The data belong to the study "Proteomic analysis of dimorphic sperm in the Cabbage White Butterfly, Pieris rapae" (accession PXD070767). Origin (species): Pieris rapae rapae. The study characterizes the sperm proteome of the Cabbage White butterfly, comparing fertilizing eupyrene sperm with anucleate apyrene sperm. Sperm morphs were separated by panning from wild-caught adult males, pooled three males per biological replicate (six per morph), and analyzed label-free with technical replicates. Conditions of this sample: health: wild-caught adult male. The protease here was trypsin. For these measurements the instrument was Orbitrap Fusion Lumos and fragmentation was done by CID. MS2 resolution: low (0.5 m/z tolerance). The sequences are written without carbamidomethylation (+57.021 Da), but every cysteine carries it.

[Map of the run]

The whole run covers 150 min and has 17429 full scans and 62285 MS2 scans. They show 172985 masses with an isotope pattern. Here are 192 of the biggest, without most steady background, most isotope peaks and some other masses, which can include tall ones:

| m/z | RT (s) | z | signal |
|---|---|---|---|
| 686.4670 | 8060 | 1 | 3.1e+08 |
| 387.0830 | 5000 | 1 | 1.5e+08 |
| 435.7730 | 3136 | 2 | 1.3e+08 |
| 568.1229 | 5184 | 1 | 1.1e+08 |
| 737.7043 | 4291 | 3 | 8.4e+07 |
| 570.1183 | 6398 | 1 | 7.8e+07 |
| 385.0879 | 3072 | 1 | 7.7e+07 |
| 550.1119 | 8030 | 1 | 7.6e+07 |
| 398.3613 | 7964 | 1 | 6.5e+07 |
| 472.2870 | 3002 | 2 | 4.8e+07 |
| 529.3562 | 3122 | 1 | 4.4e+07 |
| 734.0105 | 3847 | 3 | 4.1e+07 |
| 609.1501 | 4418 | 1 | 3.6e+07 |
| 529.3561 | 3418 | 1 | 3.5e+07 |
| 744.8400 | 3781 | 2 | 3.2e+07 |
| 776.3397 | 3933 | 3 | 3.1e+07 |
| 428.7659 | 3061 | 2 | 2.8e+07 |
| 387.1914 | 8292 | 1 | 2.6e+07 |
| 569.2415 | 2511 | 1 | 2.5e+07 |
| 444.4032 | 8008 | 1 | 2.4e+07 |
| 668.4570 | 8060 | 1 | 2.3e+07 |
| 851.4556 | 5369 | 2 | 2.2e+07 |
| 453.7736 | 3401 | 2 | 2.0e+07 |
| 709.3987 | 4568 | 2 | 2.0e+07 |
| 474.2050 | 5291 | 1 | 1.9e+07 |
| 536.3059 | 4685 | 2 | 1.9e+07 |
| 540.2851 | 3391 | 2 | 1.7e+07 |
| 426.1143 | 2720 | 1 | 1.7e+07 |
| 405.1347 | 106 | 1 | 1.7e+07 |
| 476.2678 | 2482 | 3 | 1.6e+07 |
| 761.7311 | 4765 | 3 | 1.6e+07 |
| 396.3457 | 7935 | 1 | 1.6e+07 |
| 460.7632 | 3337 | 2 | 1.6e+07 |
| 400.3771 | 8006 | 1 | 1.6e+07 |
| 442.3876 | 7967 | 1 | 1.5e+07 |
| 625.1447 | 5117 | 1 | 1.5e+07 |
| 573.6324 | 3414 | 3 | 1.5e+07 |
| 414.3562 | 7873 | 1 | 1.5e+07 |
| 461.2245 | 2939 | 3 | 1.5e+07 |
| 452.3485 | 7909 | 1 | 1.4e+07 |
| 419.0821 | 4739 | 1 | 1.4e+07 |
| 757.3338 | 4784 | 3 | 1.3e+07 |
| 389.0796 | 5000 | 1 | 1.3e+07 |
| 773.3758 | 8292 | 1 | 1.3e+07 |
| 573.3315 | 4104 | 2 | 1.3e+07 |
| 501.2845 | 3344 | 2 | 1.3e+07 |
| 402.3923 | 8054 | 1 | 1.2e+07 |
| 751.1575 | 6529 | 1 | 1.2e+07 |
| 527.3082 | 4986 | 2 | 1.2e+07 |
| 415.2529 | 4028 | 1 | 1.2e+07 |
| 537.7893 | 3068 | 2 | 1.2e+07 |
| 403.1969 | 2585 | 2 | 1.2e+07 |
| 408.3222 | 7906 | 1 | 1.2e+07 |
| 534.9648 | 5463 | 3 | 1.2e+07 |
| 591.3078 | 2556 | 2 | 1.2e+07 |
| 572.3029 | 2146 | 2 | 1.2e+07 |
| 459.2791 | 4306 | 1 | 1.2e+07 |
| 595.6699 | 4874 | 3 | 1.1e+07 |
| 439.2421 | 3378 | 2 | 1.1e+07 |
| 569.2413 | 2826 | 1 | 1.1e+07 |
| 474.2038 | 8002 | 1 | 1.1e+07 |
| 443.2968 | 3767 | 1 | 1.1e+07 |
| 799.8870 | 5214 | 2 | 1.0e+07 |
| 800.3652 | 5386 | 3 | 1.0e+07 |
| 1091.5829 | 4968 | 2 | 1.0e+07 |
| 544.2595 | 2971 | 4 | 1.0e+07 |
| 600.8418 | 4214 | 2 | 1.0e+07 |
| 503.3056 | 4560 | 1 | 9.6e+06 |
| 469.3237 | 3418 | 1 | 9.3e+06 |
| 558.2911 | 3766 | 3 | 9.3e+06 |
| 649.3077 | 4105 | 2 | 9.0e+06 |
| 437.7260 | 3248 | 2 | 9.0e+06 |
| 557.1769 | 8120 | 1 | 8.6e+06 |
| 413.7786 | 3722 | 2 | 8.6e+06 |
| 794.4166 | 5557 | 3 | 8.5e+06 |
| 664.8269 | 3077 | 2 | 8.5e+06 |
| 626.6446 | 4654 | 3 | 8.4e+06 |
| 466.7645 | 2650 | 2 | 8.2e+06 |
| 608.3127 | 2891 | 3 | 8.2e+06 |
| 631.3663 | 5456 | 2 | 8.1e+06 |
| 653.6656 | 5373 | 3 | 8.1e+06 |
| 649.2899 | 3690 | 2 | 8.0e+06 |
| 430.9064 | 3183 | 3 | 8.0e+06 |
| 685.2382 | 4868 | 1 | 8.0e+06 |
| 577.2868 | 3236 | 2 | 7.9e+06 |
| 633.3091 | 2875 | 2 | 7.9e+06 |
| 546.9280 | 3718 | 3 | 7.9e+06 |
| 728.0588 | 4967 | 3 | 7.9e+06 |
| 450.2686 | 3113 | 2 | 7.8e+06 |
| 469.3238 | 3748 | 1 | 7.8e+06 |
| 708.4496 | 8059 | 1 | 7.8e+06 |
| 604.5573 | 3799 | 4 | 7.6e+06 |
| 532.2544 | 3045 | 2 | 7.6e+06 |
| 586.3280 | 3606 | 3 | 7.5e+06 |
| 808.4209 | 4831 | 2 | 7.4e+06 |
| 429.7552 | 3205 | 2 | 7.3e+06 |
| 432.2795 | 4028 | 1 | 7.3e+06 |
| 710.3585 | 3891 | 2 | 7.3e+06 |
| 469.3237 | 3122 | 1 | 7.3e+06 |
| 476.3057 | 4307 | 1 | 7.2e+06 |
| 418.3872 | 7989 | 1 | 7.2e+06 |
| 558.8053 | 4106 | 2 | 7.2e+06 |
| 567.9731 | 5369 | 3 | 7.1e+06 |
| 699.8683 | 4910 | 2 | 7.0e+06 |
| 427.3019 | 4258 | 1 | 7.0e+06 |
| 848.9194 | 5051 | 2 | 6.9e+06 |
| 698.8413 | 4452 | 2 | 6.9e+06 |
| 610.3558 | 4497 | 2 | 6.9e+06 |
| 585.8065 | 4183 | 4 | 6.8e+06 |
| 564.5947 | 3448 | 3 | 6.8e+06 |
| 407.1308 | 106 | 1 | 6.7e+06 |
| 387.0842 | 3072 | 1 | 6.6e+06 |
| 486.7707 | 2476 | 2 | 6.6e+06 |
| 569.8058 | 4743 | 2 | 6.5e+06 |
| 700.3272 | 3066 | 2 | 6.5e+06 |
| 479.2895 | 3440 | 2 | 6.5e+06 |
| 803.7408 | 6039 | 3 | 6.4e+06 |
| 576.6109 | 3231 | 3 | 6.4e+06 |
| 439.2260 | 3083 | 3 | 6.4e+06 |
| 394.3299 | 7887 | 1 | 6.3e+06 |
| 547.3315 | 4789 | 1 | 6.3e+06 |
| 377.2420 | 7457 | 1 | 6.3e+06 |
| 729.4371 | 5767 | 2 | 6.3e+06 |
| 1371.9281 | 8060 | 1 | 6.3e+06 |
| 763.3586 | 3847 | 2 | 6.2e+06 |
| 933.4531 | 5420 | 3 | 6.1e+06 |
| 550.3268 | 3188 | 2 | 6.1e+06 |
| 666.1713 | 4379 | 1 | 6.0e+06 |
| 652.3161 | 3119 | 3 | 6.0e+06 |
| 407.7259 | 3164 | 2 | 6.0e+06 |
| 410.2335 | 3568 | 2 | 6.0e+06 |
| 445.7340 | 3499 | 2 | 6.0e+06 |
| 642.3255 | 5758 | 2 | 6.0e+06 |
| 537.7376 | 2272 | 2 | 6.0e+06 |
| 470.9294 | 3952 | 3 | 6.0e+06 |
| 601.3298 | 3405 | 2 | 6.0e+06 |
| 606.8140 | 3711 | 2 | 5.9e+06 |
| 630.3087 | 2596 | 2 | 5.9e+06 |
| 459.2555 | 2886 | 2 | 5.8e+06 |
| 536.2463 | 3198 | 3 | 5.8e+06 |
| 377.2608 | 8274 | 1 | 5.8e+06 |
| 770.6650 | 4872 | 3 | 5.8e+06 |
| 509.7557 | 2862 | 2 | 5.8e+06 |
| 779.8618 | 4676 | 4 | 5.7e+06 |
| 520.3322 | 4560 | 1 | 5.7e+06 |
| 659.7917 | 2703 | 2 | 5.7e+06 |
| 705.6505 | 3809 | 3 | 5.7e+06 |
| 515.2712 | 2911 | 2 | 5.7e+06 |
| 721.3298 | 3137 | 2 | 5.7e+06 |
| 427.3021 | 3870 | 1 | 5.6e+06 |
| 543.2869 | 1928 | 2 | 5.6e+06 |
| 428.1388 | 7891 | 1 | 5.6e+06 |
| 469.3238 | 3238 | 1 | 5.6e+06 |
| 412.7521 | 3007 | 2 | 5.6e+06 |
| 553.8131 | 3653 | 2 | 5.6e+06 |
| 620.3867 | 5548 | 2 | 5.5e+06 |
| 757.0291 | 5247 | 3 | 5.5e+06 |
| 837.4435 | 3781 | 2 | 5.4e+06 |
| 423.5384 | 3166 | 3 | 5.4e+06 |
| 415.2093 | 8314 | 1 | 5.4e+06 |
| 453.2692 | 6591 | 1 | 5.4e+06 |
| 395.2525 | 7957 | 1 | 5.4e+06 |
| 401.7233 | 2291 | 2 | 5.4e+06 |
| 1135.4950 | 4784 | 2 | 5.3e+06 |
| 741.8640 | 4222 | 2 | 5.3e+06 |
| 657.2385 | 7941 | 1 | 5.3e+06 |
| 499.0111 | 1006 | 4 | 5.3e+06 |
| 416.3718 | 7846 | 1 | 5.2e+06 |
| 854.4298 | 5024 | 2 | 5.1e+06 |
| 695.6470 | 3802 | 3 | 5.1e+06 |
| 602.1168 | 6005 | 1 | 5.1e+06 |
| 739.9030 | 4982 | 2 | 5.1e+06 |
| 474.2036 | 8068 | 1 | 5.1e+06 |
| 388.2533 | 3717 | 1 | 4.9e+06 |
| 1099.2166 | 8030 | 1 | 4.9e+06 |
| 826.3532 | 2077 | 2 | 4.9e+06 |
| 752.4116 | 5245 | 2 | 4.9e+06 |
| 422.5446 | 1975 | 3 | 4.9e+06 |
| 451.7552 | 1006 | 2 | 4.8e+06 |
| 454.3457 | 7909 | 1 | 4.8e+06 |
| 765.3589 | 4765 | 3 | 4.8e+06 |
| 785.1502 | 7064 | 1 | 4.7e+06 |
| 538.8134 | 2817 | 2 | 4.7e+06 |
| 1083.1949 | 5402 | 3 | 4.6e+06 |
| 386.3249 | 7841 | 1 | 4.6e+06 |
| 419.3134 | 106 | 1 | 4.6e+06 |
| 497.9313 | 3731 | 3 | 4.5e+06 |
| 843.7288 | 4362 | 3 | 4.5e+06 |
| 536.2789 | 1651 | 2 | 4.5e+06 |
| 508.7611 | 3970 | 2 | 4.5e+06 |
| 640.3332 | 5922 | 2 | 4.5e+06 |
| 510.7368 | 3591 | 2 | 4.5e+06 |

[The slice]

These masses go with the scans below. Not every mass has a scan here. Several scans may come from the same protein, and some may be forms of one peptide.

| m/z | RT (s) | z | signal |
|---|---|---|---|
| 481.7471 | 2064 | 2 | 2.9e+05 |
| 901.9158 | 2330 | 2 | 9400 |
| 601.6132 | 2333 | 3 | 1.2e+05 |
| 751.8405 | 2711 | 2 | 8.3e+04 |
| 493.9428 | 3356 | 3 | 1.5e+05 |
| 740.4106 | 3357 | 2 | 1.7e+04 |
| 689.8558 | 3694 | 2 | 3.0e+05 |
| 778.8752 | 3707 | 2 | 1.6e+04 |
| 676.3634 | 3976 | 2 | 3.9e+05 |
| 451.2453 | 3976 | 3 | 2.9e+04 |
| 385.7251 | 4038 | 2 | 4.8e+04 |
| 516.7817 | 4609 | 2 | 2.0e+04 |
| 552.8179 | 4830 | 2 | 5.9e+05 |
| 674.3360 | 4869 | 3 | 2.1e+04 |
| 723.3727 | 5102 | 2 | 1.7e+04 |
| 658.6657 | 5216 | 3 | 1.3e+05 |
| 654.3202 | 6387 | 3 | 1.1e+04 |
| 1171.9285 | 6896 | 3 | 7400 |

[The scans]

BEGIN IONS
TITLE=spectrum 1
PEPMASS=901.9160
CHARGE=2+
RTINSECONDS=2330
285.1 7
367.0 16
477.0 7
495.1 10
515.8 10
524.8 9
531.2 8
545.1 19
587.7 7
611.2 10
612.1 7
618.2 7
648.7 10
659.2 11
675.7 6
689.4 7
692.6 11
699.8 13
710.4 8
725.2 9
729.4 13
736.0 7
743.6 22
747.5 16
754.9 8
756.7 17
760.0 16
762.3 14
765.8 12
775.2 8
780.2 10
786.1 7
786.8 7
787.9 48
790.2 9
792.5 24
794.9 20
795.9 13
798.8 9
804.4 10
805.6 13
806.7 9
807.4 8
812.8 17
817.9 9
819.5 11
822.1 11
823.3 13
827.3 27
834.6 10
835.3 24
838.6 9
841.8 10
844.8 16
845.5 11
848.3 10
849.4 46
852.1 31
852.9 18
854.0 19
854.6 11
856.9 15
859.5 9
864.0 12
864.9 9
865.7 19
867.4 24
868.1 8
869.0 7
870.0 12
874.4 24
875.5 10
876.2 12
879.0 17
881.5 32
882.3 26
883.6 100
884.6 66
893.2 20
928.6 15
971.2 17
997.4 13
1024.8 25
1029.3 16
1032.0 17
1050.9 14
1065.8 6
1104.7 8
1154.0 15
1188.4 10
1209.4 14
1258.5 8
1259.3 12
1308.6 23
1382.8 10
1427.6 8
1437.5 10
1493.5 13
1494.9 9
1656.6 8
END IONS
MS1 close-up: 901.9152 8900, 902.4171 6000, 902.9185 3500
ID: SGREDASANTGYVQGYK
Chance of being right: 90%
Not ruled out: none
Source protein: TPPP family protein (PIBRA_LOCUS7890, A0A9P0XB11, Pieris brassicae)
Peak identities: y16-H2O^2 (849.4), b13 (1308.6), parent-H2O^2 (893.2), b5 (545.1), y3 (367.0), y9 or b11-NH3 (1029.3), b12 (1209.4), b15 (1493.5), y4 (495.1), y12 (1258.5), b16 (1656.6)

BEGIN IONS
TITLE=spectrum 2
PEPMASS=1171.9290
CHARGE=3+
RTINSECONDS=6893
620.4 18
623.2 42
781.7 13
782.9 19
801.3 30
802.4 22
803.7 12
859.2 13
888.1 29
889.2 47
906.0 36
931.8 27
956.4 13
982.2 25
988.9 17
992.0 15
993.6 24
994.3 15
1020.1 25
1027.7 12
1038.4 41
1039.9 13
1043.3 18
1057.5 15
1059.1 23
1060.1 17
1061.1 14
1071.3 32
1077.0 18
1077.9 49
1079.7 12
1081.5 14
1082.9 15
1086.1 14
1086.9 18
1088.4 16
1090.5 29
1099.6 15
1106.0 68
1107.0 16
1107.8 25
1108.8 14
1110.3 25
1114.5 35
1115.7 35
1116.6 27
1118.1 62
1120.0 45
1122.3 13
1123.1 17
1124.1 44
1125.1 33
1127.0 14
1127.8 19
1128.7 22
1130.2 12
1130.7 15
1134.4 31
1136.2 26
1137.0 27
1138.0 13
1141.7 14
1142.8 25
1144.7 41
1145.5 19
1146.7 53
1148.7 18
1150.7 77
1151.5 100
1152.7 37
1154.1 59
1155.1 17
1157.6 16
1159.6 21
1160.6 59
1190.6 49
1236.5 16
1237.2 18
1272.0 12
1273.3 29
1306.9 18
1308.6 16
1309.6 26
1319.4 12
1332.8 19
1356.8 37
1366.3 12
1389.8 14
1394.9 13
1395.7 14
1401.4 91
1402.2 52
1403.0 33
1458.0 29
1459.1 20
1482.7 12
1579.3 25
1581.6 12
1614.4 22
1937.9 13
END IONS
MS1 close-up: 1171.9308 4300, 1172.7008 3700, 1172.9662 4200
ID: VWAEIIPEFLYDCNKPFFETLVPTIDTVR as its M+1 isotope
Chance of being right: 30%
Not ruled out: none
Source protein: AAA+ ATPase domain-containing protein (PMACD_LOCUS789, A0A821LM40, Pieris macdunnoughi), if the peptide is right
Peak identities: y23^2 (1401.4), b22^2 (1356.8), y10 (1114.5), y7 (801.3), y24^2 (1458.0), y26^2 (1579.3), y27^2 (1614.4), y18^2 or y27^3 (1077.0), b16^2 (988.9)

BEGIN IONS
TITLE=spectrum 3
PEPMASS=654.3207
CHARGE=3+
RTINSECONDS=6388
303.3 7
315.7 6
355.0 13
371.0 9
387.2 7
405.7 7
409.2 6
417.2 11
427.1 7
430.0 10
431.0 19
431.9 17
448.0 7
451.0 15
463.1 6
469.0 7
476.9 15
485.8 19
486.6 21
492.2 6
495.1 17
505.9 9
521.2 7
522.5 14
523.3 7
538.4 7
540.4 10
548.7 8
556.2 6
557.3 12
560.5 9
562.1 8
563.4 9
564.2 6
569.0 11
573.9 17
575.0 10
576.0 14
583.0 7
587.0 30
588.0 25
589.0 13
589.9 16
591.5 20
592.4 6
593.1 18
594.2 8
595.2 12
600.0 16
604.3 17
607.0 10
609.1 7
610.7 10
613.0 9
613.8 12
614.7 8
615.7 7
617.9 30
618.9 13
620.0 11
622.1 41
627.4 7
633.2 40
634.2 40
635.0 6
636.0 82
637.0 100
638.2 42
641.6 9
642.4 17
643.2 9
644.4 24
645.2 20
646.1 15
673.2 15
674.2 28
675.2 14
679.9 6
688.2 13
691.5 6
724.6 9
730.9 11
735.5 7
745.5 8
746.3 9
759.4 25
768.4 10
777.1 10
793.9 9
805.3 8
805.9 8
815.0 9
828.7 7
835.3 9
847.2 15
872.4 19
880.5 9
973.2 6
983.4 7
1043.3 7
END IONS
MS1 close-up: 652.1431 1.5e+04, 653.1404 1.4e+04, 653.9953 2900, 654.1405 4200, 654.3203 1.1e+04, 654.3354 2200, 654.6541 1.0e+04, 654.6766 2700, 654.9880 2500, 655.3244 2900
ID: AEDLTTDIIAMLSPEGER
Chance of being right: 90%
Not ruled out: none
Source protein: AAA+ ATPase domain-containing protein (PMACD_LOCUS789, A0A821LM40, Pieris macdunnoughi)
Peak identities: y5 (587.0), y6 (674.2), b12^2 (644.4), y6 iso1 (675.2), b10^2 (522.5), b13^2 (688.2), b7 (746.3)

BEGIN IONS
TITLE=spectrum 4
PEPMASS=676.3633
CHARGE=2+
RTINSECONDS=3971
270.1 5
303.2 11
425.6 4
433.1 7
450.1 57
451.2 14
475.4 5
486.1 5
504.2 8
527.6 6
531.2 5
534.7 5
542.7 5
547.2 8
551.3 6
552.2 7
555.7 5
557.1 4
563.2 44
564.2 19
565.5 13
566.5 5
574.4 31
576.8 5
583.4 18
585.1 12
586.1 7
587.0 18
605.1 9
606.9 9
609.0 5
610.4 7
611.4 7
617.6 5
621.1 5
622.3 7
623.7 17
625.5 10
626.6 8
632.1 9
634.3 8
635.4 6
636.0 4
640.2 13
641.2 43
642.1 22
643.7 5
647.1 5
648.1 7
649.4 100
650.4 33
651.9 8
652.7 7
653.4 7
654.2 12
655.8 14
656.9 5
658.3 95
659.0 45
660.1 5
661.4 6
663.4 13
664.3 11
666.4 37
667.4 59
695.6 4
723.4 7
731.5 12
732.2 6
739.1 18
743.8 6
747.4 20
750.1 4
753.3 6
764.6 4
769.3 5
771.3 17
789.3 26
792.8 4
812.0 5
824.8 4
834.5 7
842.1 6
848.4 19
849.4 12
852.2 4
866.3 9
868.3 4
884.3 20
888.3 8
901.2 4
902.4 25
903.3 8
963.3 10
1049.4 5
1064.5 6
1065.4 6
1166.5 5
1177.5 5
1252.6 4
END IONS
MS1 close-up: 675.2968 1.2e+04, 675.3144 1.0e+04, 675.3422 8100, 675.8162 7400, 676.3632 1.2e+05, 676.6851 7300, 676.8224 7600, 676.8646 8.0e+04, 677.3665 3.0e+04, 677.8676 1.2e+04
ID: VSTTDTAIIFQR
Chance of being right: 99%
Not ruled out: none
Source protein: TPPP family protein (PIBRA_LOCUS7890, A0A9P0XB11, Pieris brassicae)
Peak identities: y5-H2O (658.3), parent-H2O^2 (667.4), y3 (450.1), y4 (563.2), y10-H2O^2 (574.4), b8 (789.3), b9 (902.4), y6 (747.4), y4 iso1 (564.2), y7 (848.4), y10^2 (583.4), b8-H2O (771.3), y3 iso1 (451.2), y7 iso1 (849.4), y2 (303.2), y8 (963.3), b6 (605.1), b5 (504.2), b9 iso1 (903.3), y3-NH3 (433.1), y9 (1064.5), b10 (1049.4), b5-H2O (486.1), b3-H2O (270.1), b11 (1177.5), y11 (1252.6)

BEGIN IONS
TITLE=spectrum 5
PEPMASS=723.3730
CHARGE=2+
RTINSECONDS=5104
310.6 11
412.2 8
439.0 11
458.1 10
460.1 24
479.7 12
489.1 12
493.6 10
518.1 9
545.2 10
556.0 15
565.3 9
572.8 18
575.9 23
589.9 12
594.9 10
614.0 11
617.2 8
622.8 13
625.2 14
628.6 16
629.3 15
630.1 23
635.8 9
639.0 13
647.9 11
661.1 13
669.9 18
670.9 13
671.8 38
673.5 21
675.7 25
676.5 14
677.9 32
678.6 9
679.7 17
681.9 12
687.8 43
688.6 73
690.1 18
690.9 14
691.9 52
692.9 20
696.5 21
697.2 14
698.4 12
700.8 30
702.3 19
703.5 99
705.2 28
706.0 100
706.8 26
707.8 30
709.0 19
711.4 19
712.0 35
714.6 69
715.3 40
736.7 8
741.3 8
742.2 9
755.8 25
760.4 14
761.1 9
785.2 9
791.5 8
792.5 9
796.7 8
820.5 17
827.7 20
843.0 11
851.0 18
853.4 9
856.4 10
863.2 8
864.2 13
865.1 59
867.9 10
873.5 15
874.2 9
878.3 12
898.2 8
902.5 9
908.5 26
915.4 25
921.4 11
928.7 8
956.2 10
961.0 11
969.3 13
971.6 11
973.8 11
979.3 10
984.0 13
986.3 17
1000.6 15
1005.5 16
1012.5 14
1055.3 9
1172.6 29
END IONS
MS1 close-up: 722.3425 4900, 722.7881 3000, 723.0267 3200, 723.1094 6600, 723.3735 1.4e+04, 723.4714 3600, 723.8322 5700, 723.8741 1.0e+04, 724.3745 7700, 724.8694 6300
ID: CIADLNDLAALTR
Chance of being right: 90%
Not ruled out: none
Source protein: AAA+ ATPase domain-containing protein (PMACD_LOCUS789, A0A821LM40, Pieris macdunnoughi)
Peak identities: parent-H2O^2 (714.6), parent-NH3^2 (715.3), y11 (1172.6), b8 (915.4), b4 (460.1), b9 (986.3), y8 (873.5), a5 (545.2), y8-NH3 (856.4)

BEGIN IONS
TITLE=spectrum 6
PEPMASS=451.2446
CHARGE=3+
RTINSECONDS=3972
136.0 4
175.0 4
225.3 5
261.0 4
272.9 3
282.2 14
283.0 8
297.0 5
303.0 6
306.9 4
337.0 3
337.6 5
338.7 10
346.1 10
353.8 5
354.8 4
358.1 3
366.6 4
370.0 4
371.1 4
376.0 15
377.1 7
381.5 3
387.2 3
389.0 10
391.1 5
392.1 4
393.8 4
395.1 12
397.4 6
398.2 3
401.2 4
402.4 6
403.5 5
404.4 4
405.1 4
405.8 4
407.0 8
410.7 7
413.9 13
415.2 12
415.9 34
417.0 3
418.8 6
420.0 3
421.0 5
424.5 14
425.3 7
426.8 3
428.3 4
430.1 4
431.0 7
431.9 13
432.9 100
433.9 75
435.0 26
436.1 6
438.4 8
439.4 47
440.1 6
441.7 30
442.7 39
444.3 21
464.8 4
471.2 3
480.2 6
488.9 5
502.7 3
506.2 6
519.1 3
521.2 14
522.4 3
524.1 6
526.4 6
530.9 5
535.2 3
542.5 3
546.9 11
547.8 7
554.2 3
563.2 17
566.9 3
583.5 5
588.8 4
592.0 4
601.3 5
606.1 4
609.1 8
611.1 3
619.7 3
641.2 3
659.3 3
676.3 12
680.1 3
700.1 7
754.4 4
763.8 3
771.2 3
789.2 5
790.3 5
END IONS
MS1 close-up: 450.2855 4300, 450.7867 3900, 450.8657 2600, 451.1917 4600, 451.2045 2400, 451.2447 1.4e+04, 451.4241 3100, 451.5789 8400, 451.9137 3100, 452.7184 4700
ID: VSTTDTAIIFQR
Chance of being right: 98%
Not ruled out: none
Source protein: TPPP family protein (PIBRA_LOCUS7890, A0A9P0XB11, Pieris brassicae)
Peak identities: b9-H2O^2 (442.7), y4 (563.2), y4^2 (282.2), y5 or b7 (676.3), b8^2 (395.1), b7^2 or y5^2 (338.7), b4 (389.0), y1 (175.0)

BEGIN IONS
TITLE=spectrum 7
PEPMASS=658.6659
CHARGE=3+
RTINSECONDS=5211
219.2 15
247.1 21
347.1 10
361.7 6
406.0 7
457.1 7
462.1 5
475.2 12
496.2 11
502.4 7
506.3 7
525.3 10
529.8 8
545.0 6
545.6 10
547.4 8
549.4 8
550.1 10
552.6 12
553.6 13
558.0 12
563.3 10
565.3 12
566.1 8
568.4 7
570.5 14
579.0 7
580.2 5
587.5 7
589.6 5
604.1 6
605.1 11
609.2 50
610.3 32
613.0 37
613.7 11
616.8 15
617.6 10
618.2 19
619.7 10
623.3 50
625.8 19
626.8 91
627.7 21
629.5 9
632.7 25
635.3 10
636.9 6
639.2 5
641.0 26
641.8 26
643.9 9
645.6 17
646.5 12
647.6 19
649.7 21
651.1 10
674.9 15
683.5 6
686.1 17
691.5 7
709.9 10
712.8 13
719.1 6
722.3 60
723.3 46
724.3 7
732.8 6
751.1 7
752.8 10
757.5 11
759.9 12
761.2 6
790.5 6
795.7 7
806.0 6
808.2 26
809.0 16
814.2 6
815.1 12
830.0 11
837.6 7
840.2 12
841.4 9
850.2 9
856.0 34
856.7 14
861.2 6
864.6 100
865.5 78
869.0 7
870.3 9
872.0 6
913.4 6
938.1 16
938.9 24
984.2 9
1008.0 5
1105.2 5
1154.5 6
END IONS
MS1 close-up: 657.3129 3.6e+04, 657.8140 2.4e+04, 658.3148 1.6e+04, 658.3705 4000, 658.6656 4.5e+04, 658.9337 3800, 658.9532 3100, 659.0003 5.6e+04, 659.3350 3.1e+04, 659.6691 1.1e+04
ID: VFLDKDASDNFLFDISK
Chance of being right: 99%
Not ruled out: none
Source protein: Uncharacterized protein (PIBRA_LOCUS5423, A0A9P0T9Z3, Pieris brassicae)
Peak identities: y15^2 (864.6), b11^2 (626.8), y6 (722.3), y5 (609.2), y14^2 (808.2), b2 (247.1), y16^3 (625.8), y12^2 (686.1), y16^2 (938.1), b10^2 (553.6), b4 (475.2), b9^2 (496.2), y9^2 (550.1), y3 (347.1), b14^2 (814.2), b12^2 (683.5), y6^2 (361.7), y4 (462.1)

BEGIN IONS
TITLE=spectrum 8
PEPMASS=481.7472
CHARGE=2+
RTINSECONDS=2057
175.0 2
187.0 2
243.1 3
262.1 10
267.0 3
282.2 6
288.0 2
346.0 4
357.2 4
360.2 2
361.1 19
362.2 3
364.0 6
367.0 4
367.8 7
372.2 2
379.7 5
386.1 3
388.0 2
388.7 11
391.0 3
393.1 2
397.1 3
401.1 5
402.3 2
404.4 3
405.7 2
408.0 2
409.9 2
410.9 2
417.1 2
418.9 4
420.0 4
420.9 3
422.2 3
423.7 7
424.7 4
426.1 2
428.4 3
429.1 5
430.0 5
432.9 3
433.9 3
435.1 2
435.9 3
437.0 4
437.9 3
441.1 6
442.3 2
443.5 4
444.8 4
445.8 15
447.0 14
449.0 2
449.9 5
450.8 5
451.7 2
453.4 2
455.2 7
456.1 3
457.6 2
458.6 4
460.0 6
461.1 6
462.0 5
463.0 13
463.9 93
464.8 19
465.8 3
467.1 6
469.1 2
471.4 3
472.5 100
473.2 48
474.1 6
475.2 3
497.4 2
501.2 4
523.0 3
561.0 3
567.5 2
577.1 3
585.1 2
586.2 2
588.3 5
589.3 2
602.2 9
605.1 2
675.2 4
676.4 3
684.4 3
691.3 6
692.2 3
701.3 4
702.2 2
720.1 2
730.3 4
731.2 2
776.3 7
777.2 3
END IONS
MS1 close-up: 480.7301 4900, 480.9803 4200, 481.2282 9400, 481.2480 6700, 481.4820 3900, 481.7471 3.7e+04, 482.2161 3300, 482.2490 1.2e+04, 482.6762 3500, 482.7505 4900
ID: ADTSNIVSR
Chance of being right: 98%
Not ruled out: none
Source protein: TPPP family protein (PIBRA_LOCUS7890, A0A9P0XB11, Pieris brassicae)
Peak identities: parent-H2O^2 (472.5), y3 (361.1), y7^2 (388.7), y2 (262.1), b6 (602.2), y5 (588.3), b7 (701.3), y3 iso1 (362.2), b2 (187.0), b3 (288.0), y1 (175.0), b7 iso1 (702.2), y5 iso1 (589.3)

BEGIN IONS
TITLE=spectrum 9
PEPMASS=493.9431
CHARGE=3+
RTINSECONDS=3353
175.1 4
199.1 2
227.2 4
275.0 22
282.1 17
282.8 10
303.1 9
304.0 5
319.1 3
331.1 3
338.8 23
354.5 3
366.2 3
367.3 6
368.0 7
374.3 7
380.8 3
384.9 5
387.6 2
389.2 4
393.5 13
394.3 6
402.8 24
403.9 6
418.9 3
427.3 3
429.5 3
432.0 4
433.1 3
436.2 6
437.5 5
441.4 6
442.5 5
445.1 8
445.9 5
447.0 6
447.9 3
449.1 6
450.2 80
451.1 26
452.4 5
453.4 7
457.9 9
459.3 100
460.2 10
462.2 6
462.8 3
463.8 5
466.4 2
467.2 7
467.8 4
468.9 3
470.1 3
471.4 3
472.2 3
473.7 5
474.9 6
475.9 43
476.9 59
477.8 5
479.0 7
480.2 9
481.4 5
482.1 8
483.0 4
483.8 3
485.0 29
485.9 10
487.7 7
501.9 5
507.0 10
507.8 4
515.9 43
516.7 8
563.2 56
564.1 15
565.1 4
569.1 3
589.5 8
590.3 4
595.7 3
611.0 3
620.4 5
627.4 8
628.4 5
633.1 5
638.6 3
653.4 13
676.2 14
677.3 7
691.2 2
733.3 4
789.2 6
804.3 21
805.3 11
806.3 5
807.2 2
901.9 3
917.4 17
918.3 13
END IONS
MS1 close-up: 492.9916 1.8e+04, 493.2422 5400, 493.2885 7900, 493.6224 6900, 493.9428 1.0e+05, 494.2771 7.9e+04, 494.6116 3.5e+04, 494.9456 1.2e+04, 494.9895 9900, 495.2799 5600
Against scan 4, this peptide measures about 128.10 Da heavier. The peaks in common include that scan's y2, y3 and y4. Moved by the same mass: that scan's b6 to 733.3 (b7 here), b8 to 917.4 (b9 here).
ID: KVSTTDTAIIFQR
Chance of being right: 99%
Not ruled out: none
Source protein: TPPP family protein (PIBRA_LOCUS7890, A0A9P0XB11, Pieris brassicae)
Peak identities: b9^2 (459.3), y3 (450.2), y4 (563.2), b10^2 (515.9), y3 iso1 (451.1), b8^2 (402.8), y5^2 (338.8), b8 (804.3), y4^2 (282.1), b9 (917.4), y4 iso1 (564.1), y5 or y12^2 (676.2), b12^2 (653.4), b8 iso1 (805.3), y2 (303.1), y8^2 (482.1), b7 (733.3), y1 (175.1)

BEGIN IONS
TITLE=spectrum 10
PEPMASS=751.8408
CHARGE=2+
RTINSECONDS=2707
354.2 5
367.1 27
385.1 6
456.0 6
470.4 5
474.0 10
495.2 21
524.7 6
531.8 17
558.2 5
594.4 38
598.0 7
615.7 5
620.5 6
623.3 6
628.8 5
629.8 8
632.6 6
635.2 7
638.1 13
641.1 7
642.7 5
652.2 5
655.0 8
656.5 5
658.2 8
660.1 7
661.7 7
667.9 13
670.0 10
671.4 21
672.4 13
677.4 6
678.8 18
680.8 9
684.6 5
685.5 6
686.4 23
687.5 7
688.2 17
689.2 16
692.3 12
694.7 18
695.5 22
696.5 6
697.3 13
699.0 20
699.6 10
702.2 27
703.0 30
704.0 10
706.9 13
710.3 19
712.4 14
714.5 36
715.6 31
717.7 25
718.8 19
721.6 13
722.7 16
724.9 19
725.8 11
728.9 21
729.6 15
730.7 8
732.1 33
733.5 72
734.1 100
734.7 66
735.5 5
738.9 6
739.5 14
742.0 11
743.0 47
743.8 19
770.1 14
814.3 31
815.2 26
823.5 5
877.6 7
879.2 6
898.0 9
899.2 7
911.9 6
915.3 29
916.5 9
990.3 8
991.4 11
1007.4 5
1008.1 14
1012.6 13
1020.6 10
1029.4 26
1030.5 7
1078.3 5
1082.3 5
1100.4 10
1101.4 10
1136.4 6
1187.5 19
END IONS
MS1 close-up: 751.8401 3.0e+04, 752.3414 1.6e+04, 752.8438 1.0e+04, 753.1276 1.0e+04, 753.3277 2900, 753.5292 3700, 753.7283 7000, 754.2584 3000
ID: EDASANTGYVQGYK
Chance of being right: 99%
Not ruled out: none
Source protein: TPPP family protein (PIBRA_LOCUS7890, A0A9P0XB11, Pieris brassicae)
Peak identities: parent-H2O^2 (743.0), y5 or y11^2 (594.4), y7 (814.3), y8 (915.3), y3 (367.1), y9 (1029.4), y4 (495.2), y11 (1187.5), b10-NH3 (991.4), y10 (1100.4), b5 (474.0), y8 iso1 (916.5), b10-H2O (990.3), y12^2 (629.8), y9 iso1 (1030.5), b5-H2O (456.0), b4-H2O (385.1), b11 (1136.4)

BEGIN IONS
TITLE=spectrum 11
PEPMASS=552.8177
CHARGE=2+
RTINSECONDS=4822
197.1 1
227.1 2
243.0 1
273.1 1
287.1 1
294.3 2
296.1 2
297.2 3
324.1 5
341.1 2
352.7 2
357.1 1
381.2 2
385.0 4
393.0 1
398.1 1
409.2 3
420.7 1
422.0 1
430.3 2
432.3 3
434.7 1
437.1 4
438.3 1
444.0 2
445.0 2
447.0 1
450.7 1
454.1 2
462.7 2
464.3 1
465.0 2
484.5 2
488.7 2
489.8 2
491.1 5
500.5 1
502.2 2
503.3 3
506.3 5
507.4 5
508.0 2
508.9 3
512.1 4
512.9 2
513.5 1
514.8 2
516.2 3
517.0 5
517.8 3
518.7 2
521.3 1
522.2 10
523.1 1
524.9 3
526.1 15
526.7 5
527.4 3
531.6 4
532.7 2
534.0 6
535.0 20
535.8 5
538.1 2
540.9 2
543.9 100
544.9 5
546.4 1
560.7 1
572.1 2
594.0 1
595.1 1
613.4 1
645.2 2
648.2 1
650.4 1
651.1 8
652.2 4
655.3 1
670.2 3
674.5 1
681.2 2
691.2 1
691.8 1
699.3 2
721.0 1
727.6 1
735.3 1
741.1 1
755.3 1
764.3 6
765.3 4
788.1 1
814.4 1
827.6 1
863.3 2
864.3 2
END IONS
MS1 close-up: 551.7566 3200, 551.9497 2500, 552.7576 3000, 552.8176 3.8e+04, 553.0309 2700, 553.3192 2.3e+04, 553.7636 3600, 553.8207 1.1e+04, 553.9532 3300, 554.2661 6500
ID: QLVLEEVFK
Chance of being right: 99%
Not ruled out: none
Source protein: TPPP family protein (PIBRA_LOCUS7890, A0A9P0XB11, Pieris brassicae)
Peak identities: parent-H2O^2 (543.9), y4 (522.2), y5 (651.1), y6 (764.3), b3-NH3 (324.1), b4-NH3 (437.1), y5 iso1 (652.2), y4 iso1 (523.1), b4-NH3 iso1 (438.3)

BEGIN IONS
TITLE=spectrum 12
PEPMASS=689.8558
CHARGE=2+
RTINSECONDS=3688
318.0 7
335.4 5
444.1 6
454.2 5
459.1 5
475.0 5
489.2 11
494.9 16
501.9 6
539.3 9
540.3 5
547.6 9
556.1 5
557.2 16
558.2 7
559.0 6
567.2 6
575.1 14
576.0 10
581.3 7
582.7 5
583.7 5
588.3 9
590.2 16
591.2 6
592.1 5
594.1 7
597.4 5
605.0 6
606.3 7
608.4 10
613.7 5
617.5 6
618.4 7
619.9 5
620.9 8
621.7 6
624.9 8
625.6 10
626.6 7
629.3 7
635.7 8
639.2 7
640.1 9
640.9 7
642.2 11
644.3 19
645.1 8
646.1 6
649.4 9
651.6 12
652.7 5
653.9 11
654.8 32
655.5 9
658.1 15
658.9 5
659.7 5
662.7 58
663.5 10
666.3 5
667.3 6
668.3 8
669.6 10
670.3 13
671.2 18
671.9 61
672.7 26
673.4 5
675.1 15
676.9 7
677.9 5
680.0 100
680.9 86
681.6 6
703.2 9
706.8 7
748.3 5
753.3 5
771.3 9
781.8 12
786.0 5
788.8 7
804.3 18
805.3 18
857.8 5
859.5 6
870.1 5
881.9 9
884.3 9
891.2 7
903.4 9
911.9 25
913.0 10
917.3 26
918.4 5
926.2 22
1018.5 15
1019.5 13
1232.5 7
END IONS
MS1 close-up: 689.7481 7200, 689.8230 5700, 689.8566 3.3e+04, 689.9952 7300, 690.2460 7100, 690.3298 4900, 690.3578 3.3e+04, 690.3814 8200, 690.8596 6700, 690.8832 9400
ID: SDGTTITLTNIDK
Chance of being right: 99%
Not ruled out: none
Source protein: TPPP family protein (PIBRA_LOCUS7890, A0A9P0XB11, Pieris brassicae)
Peak identities: y8 (917.3), y7 (804.3), y5 (590.2), b7-H2O (658.1), y9 (1018.5), b6 (575.1), y4 (489.2), b8-H2O (771.3), y6 (703.2), b12 (1232.5), b5-H2O (444.1), y5 iso1 (591.2), y8 iso1 (918.4), b7-H2O iso1 (658.9)

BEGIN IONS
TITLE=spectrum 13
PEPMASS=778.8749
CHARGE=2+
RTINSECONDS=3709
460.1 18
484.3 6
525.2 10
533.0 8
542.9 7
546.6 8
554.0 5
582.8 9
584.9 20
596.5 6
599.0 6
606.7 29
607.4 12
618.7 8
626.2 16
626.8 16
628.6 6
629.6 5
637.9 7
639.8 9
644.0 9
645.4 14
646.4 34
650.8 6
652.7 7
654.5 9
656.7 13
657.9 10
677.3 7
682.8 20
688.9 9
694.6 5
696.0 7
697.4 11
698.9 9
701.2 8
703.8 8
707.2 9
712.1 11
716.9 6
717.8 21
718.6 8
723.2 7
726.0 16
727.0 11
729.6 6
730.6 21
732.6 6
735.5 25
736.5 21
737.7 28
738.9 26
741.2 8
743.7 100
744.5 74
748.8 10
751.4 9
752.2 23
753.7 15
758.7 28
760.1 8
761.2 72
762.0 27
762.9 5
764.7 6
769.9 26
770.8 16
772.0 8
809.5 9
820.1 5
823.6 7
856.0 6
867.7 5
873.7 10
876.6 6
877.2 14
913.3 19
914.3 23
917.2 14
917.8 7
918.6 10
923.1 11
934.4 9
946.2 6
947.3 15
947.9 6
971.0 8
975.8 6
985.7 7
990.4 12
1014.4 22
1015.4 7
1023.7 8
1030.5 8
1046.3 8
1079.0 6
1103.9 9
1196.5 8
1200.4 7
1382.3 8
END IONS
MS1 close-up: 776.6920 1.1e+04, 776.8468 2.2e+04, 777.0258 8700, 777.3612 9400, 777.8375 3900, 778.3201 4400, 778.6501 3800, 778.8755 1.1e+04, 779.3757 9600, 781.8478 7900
ID: AGGGGGGETPDQIVWR
Chance of being right: 99%
Not ruled out: none
Source protein: AAA+ ATPase domain-containing protein (PMACD_LOCUS789, A0A821LM40, Pieris macdunnoughi)
Peak identities: y15^2 (743.7), parent-H2O^2 (769.9), y8 (1014.4), y7 (913.3), y3 (460.1), b9-H2O (626.2), y12^2 (657.9), b9 (644.0), b10 (741.2), b14 (1196.5), y5 (701.2), y10 (1200.4), y8 iso1 (1015.4), b10-H2O (723.2), b8 (542.9), b11 (856.0)

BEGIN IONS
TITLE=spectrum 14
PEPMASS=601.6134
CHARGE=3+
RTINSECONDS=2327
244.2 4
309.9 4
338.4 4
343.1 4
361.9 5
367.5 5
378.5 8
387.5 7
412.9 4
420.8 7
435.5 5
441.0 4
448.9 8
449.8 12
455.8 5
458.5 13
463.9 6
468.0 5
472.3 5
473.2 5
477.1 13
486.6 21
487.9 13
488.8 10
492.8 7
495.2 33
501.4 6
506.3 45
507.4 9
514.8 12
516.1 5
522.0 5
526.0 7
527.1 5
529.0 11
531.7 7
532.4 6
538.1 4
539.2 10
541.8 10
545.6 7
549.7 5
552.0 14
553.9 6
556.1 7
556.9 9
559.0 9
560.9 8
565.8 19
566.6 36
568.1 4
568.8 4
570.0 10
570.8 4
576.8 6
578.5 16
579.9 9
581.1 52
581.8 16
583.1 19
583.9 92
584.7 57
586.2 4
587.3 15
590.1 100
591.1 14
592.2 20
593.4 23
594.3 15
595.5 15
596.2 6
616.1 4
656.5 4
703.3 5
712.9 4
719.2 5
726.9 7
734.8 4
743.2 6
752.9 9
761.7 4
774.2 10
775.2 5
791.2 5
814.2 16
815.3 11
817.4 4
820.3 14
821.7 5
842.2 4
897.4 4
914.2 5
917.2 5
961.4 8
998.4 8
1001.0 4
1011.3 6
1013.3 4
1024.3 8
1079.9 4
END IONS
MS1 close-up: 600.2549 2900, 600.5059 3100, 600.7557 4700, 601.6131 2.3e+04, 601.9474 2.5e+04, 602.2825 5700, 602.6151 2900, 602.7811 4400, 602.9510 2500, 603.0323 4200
Against scan 10, this peptide measures about 300.15 Da heavier. Recurring here: scan 10's y4 and y7. Moved by the same mass: scan 10's b5 to 774.2 (b8 here).
ID: SGREDASANTGYVQGYK
Chance of being right: 99%
Not ruled out: none
Source protein: TPPP family protein (PIBRA_LOCUS7890, A0A9P0XB11, Pieris brassicae)
Peak identities: y9-H2O^2 (506.3), y4 (495.2), y7 (814.2), y4-H2O (477.1), y8^2 (458.5), b8 (774.2), b8 iso1 (775.2), b7 (703.3)

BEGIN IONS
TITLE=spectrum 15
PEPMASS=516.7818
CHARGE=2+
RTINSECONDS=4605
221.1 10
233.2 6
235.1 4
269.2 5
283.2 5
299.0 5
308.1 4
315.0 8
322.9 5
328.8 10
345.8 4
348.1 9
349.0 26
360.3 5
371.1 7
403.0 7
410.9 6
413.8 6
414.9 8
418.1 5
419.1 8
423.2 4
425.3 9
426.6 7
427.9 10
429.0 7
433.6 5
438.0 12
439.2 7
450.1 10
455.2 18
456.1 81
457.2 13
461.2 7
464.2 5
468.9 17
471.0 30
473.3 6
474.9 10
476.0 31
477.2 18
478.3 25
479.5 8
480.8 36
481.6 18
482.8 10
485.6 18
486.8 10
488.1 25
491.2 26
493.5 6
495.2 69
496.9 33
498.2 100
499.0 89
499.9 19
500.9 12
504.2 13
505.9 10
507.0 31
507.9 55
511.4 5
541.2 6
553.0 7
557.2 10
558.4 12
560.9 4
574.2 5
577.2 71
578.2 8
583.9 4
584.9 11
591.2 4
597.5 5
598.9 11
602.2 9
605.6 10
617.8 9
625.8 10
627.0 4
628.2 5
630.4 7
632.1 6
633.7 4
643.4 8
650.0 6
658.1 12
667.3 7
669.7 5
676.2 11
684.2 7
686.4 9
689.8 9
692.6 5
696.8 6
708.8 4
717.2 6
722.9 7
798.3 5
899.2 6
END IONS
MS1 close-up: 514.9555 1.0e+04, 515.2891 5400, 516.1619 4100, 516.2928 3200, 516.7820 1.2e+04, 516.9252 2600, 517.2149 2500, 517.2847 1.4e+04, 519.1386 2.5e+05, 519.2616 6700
ID: GTALLTQITD
Chance of being right: 25%
Not ruled out: none
Source protein: AAA+ ATPase domain-containing protein (PMACD_LOCUS789, A0A821LM40, Pieris macdunnoughi), if the peptide is right
Peak identities: b5 (456.1), y5 (577.2), parent-H2O^2 (507.9), y4 (476.0), b5 iso1 (457.2), b6 (557.2), y3 (348.1), y5 iso1 (578.2), a4 (315.0), b7-H2O (667.3), b9 (899.2), b8 (798.3), y2 (235.1)

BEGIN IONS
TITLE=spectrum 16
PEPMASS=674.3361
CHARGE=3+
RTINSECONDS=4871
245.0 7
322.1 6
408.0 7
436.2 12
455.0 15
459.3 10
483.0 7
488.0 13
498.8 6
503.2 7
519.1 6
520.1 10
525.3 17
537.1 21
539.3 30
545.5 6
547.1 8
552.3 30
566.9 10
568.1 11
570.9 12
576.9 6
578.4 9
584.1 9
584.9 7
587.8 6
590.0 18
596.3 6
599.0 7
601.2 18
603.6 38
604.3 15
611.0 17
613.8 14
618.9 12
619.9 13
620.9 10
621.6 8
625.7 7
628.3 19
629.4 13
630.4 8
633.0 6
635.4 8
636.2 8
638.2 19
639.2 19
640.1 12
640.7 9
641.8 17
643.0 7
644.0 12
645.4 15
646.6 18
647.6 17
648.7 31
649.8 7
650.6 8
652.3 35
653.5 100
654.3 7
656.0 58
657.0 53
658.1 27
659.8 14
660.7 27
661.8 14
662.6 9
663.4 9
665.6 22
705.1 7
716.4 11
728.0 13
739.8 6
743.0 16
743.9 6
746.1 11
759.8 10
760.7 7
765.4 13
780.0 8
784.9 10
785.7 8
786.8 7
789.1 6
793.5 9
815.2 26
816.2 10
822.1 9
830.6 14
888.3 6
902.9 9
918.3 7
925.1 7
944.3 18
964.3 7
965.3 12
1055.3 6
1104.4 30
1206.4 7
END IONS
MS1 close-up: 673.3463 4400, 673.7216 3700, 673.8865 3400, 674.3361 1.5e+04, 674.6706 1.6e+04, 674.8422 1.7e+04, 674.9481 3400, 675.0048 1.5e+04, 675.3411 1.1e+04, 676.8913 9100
ID: LLIHLGDSDIEYDTNFR
Chance of being right: 99%
Not ruled out: none
Source protein: AAA+ ATPase domain-containing protein (PMACD_LOCUS789, A0A821LM40, Pieris macdunnoughi)
Peak identities: b11^2 (603.6), y5 (652.3), b10^2 (539.3), y6 (815.2), y4 (537.1), y7 (944.3), b13^2 (743.0), y3 (436.2), y12^2 (716.4), y6 iso1 (816.2), y4-NH3 or y8-H2O^2 (520.1), b4-H2O (459.3), b14^2 (793.5), b9 (964.3), b11 (1206.4)

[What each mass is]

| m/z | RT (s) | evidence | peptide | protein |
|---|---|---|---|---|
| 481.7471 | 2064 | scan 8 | ADTSNIVSR | TPPP family protein (A0A9P0XB11) |
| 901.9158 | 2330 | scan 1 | SGREDASANTGYVQGYK | TPPP family protein (A0A9P0XB11) |
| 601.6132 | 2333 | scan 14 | SGREDASANTGYVQGYK | TPPP family protein (A0A9P0XB11) |
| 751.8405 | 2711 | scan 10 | EDASANTGYVQGYK | TPPP family protein (A0A9P0XB11) |
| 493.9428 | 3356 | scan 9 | KVSTTDTAIIFQR | TPPP family protein (A0A9P0XB11) |
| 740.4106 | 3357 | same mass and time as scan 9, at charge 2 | KVSTTDTAIIFQR | TPPP family protein (A0A9P0XB11) |
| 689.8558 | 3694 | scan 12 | SDGTTITLTNIDK | TPPP family protein (A0A9P0XB11) |
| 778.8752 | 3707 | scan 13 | AGGGGGGETPDQIVWR | AAA+ ATPase domain-containing protein (A0A821LM40) |
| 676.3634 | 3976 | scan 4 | VSTTDTAIIFQR | TPPP family protein (A0A9P0XB11) |
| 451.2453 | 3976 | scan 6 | VSTTDTAIIFQR | TPPP family protein (A0A9P0XB11) |
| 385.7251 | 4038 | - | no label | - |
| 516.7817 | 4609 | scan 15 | GTALLTQITD (only a guess) | AAA+ ATPase domain-containing protein (A0A821LM40), if the peptide is right |
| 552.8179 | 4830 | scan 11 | QLVLEEVFK | TPPP family protein (A0A9P0XB11) |
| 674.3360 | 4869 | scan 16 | LLIHLGDSDIEYDTNFR | AAA+ ATPase domain-containing protein (A0A821LM40) |
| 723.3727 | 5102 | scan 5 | CIADLNDLAALTR | AAA+ ATPase domain-containing protein (A0A821LM40) |
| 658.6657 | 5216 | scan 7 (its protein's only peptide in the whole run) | VFLDKDASDNFLFDISK | Uncharacterized protein (A0A9P0T9Z3) (rests on one peptide) |
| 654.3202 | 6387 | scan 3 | AEDLTTDIIAMLSPEGER | AAA+ ATPase domain-containing protein (A0A821LM40) |
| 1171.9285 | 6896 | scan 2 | VWAEIIPEFLYDCNKPFFETLVPTIDTVR as its M+1 isotope (only a guess) | AAA+ ATPase domain-containing protein (A0A821LM40), if the peptide is right |

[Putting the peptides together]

- Scans 1, 4, 6, 8, 9, 10, 11, 12 and 14: 7 peptides of TPPP family protein (PIBRA_LOCUS7890, A0A9P0XB11, Pieris brassicae). These scans cover residues 8-16, 26-38, 50-62, 110-118 and 143-159 of its 169 residues.
- Scans 3, 5, 13 and 16: 4 peptides of AAA+ ATPase domain-containing protein (PMACD_LOCUS789, A0A821LM40, Pieris macdunnoughi). These scans cover residues 1177-1194, 1285-1297, 3083-3099 and 3761-3776 of its 4075 residues. Scans 2 and 15 may belong here too.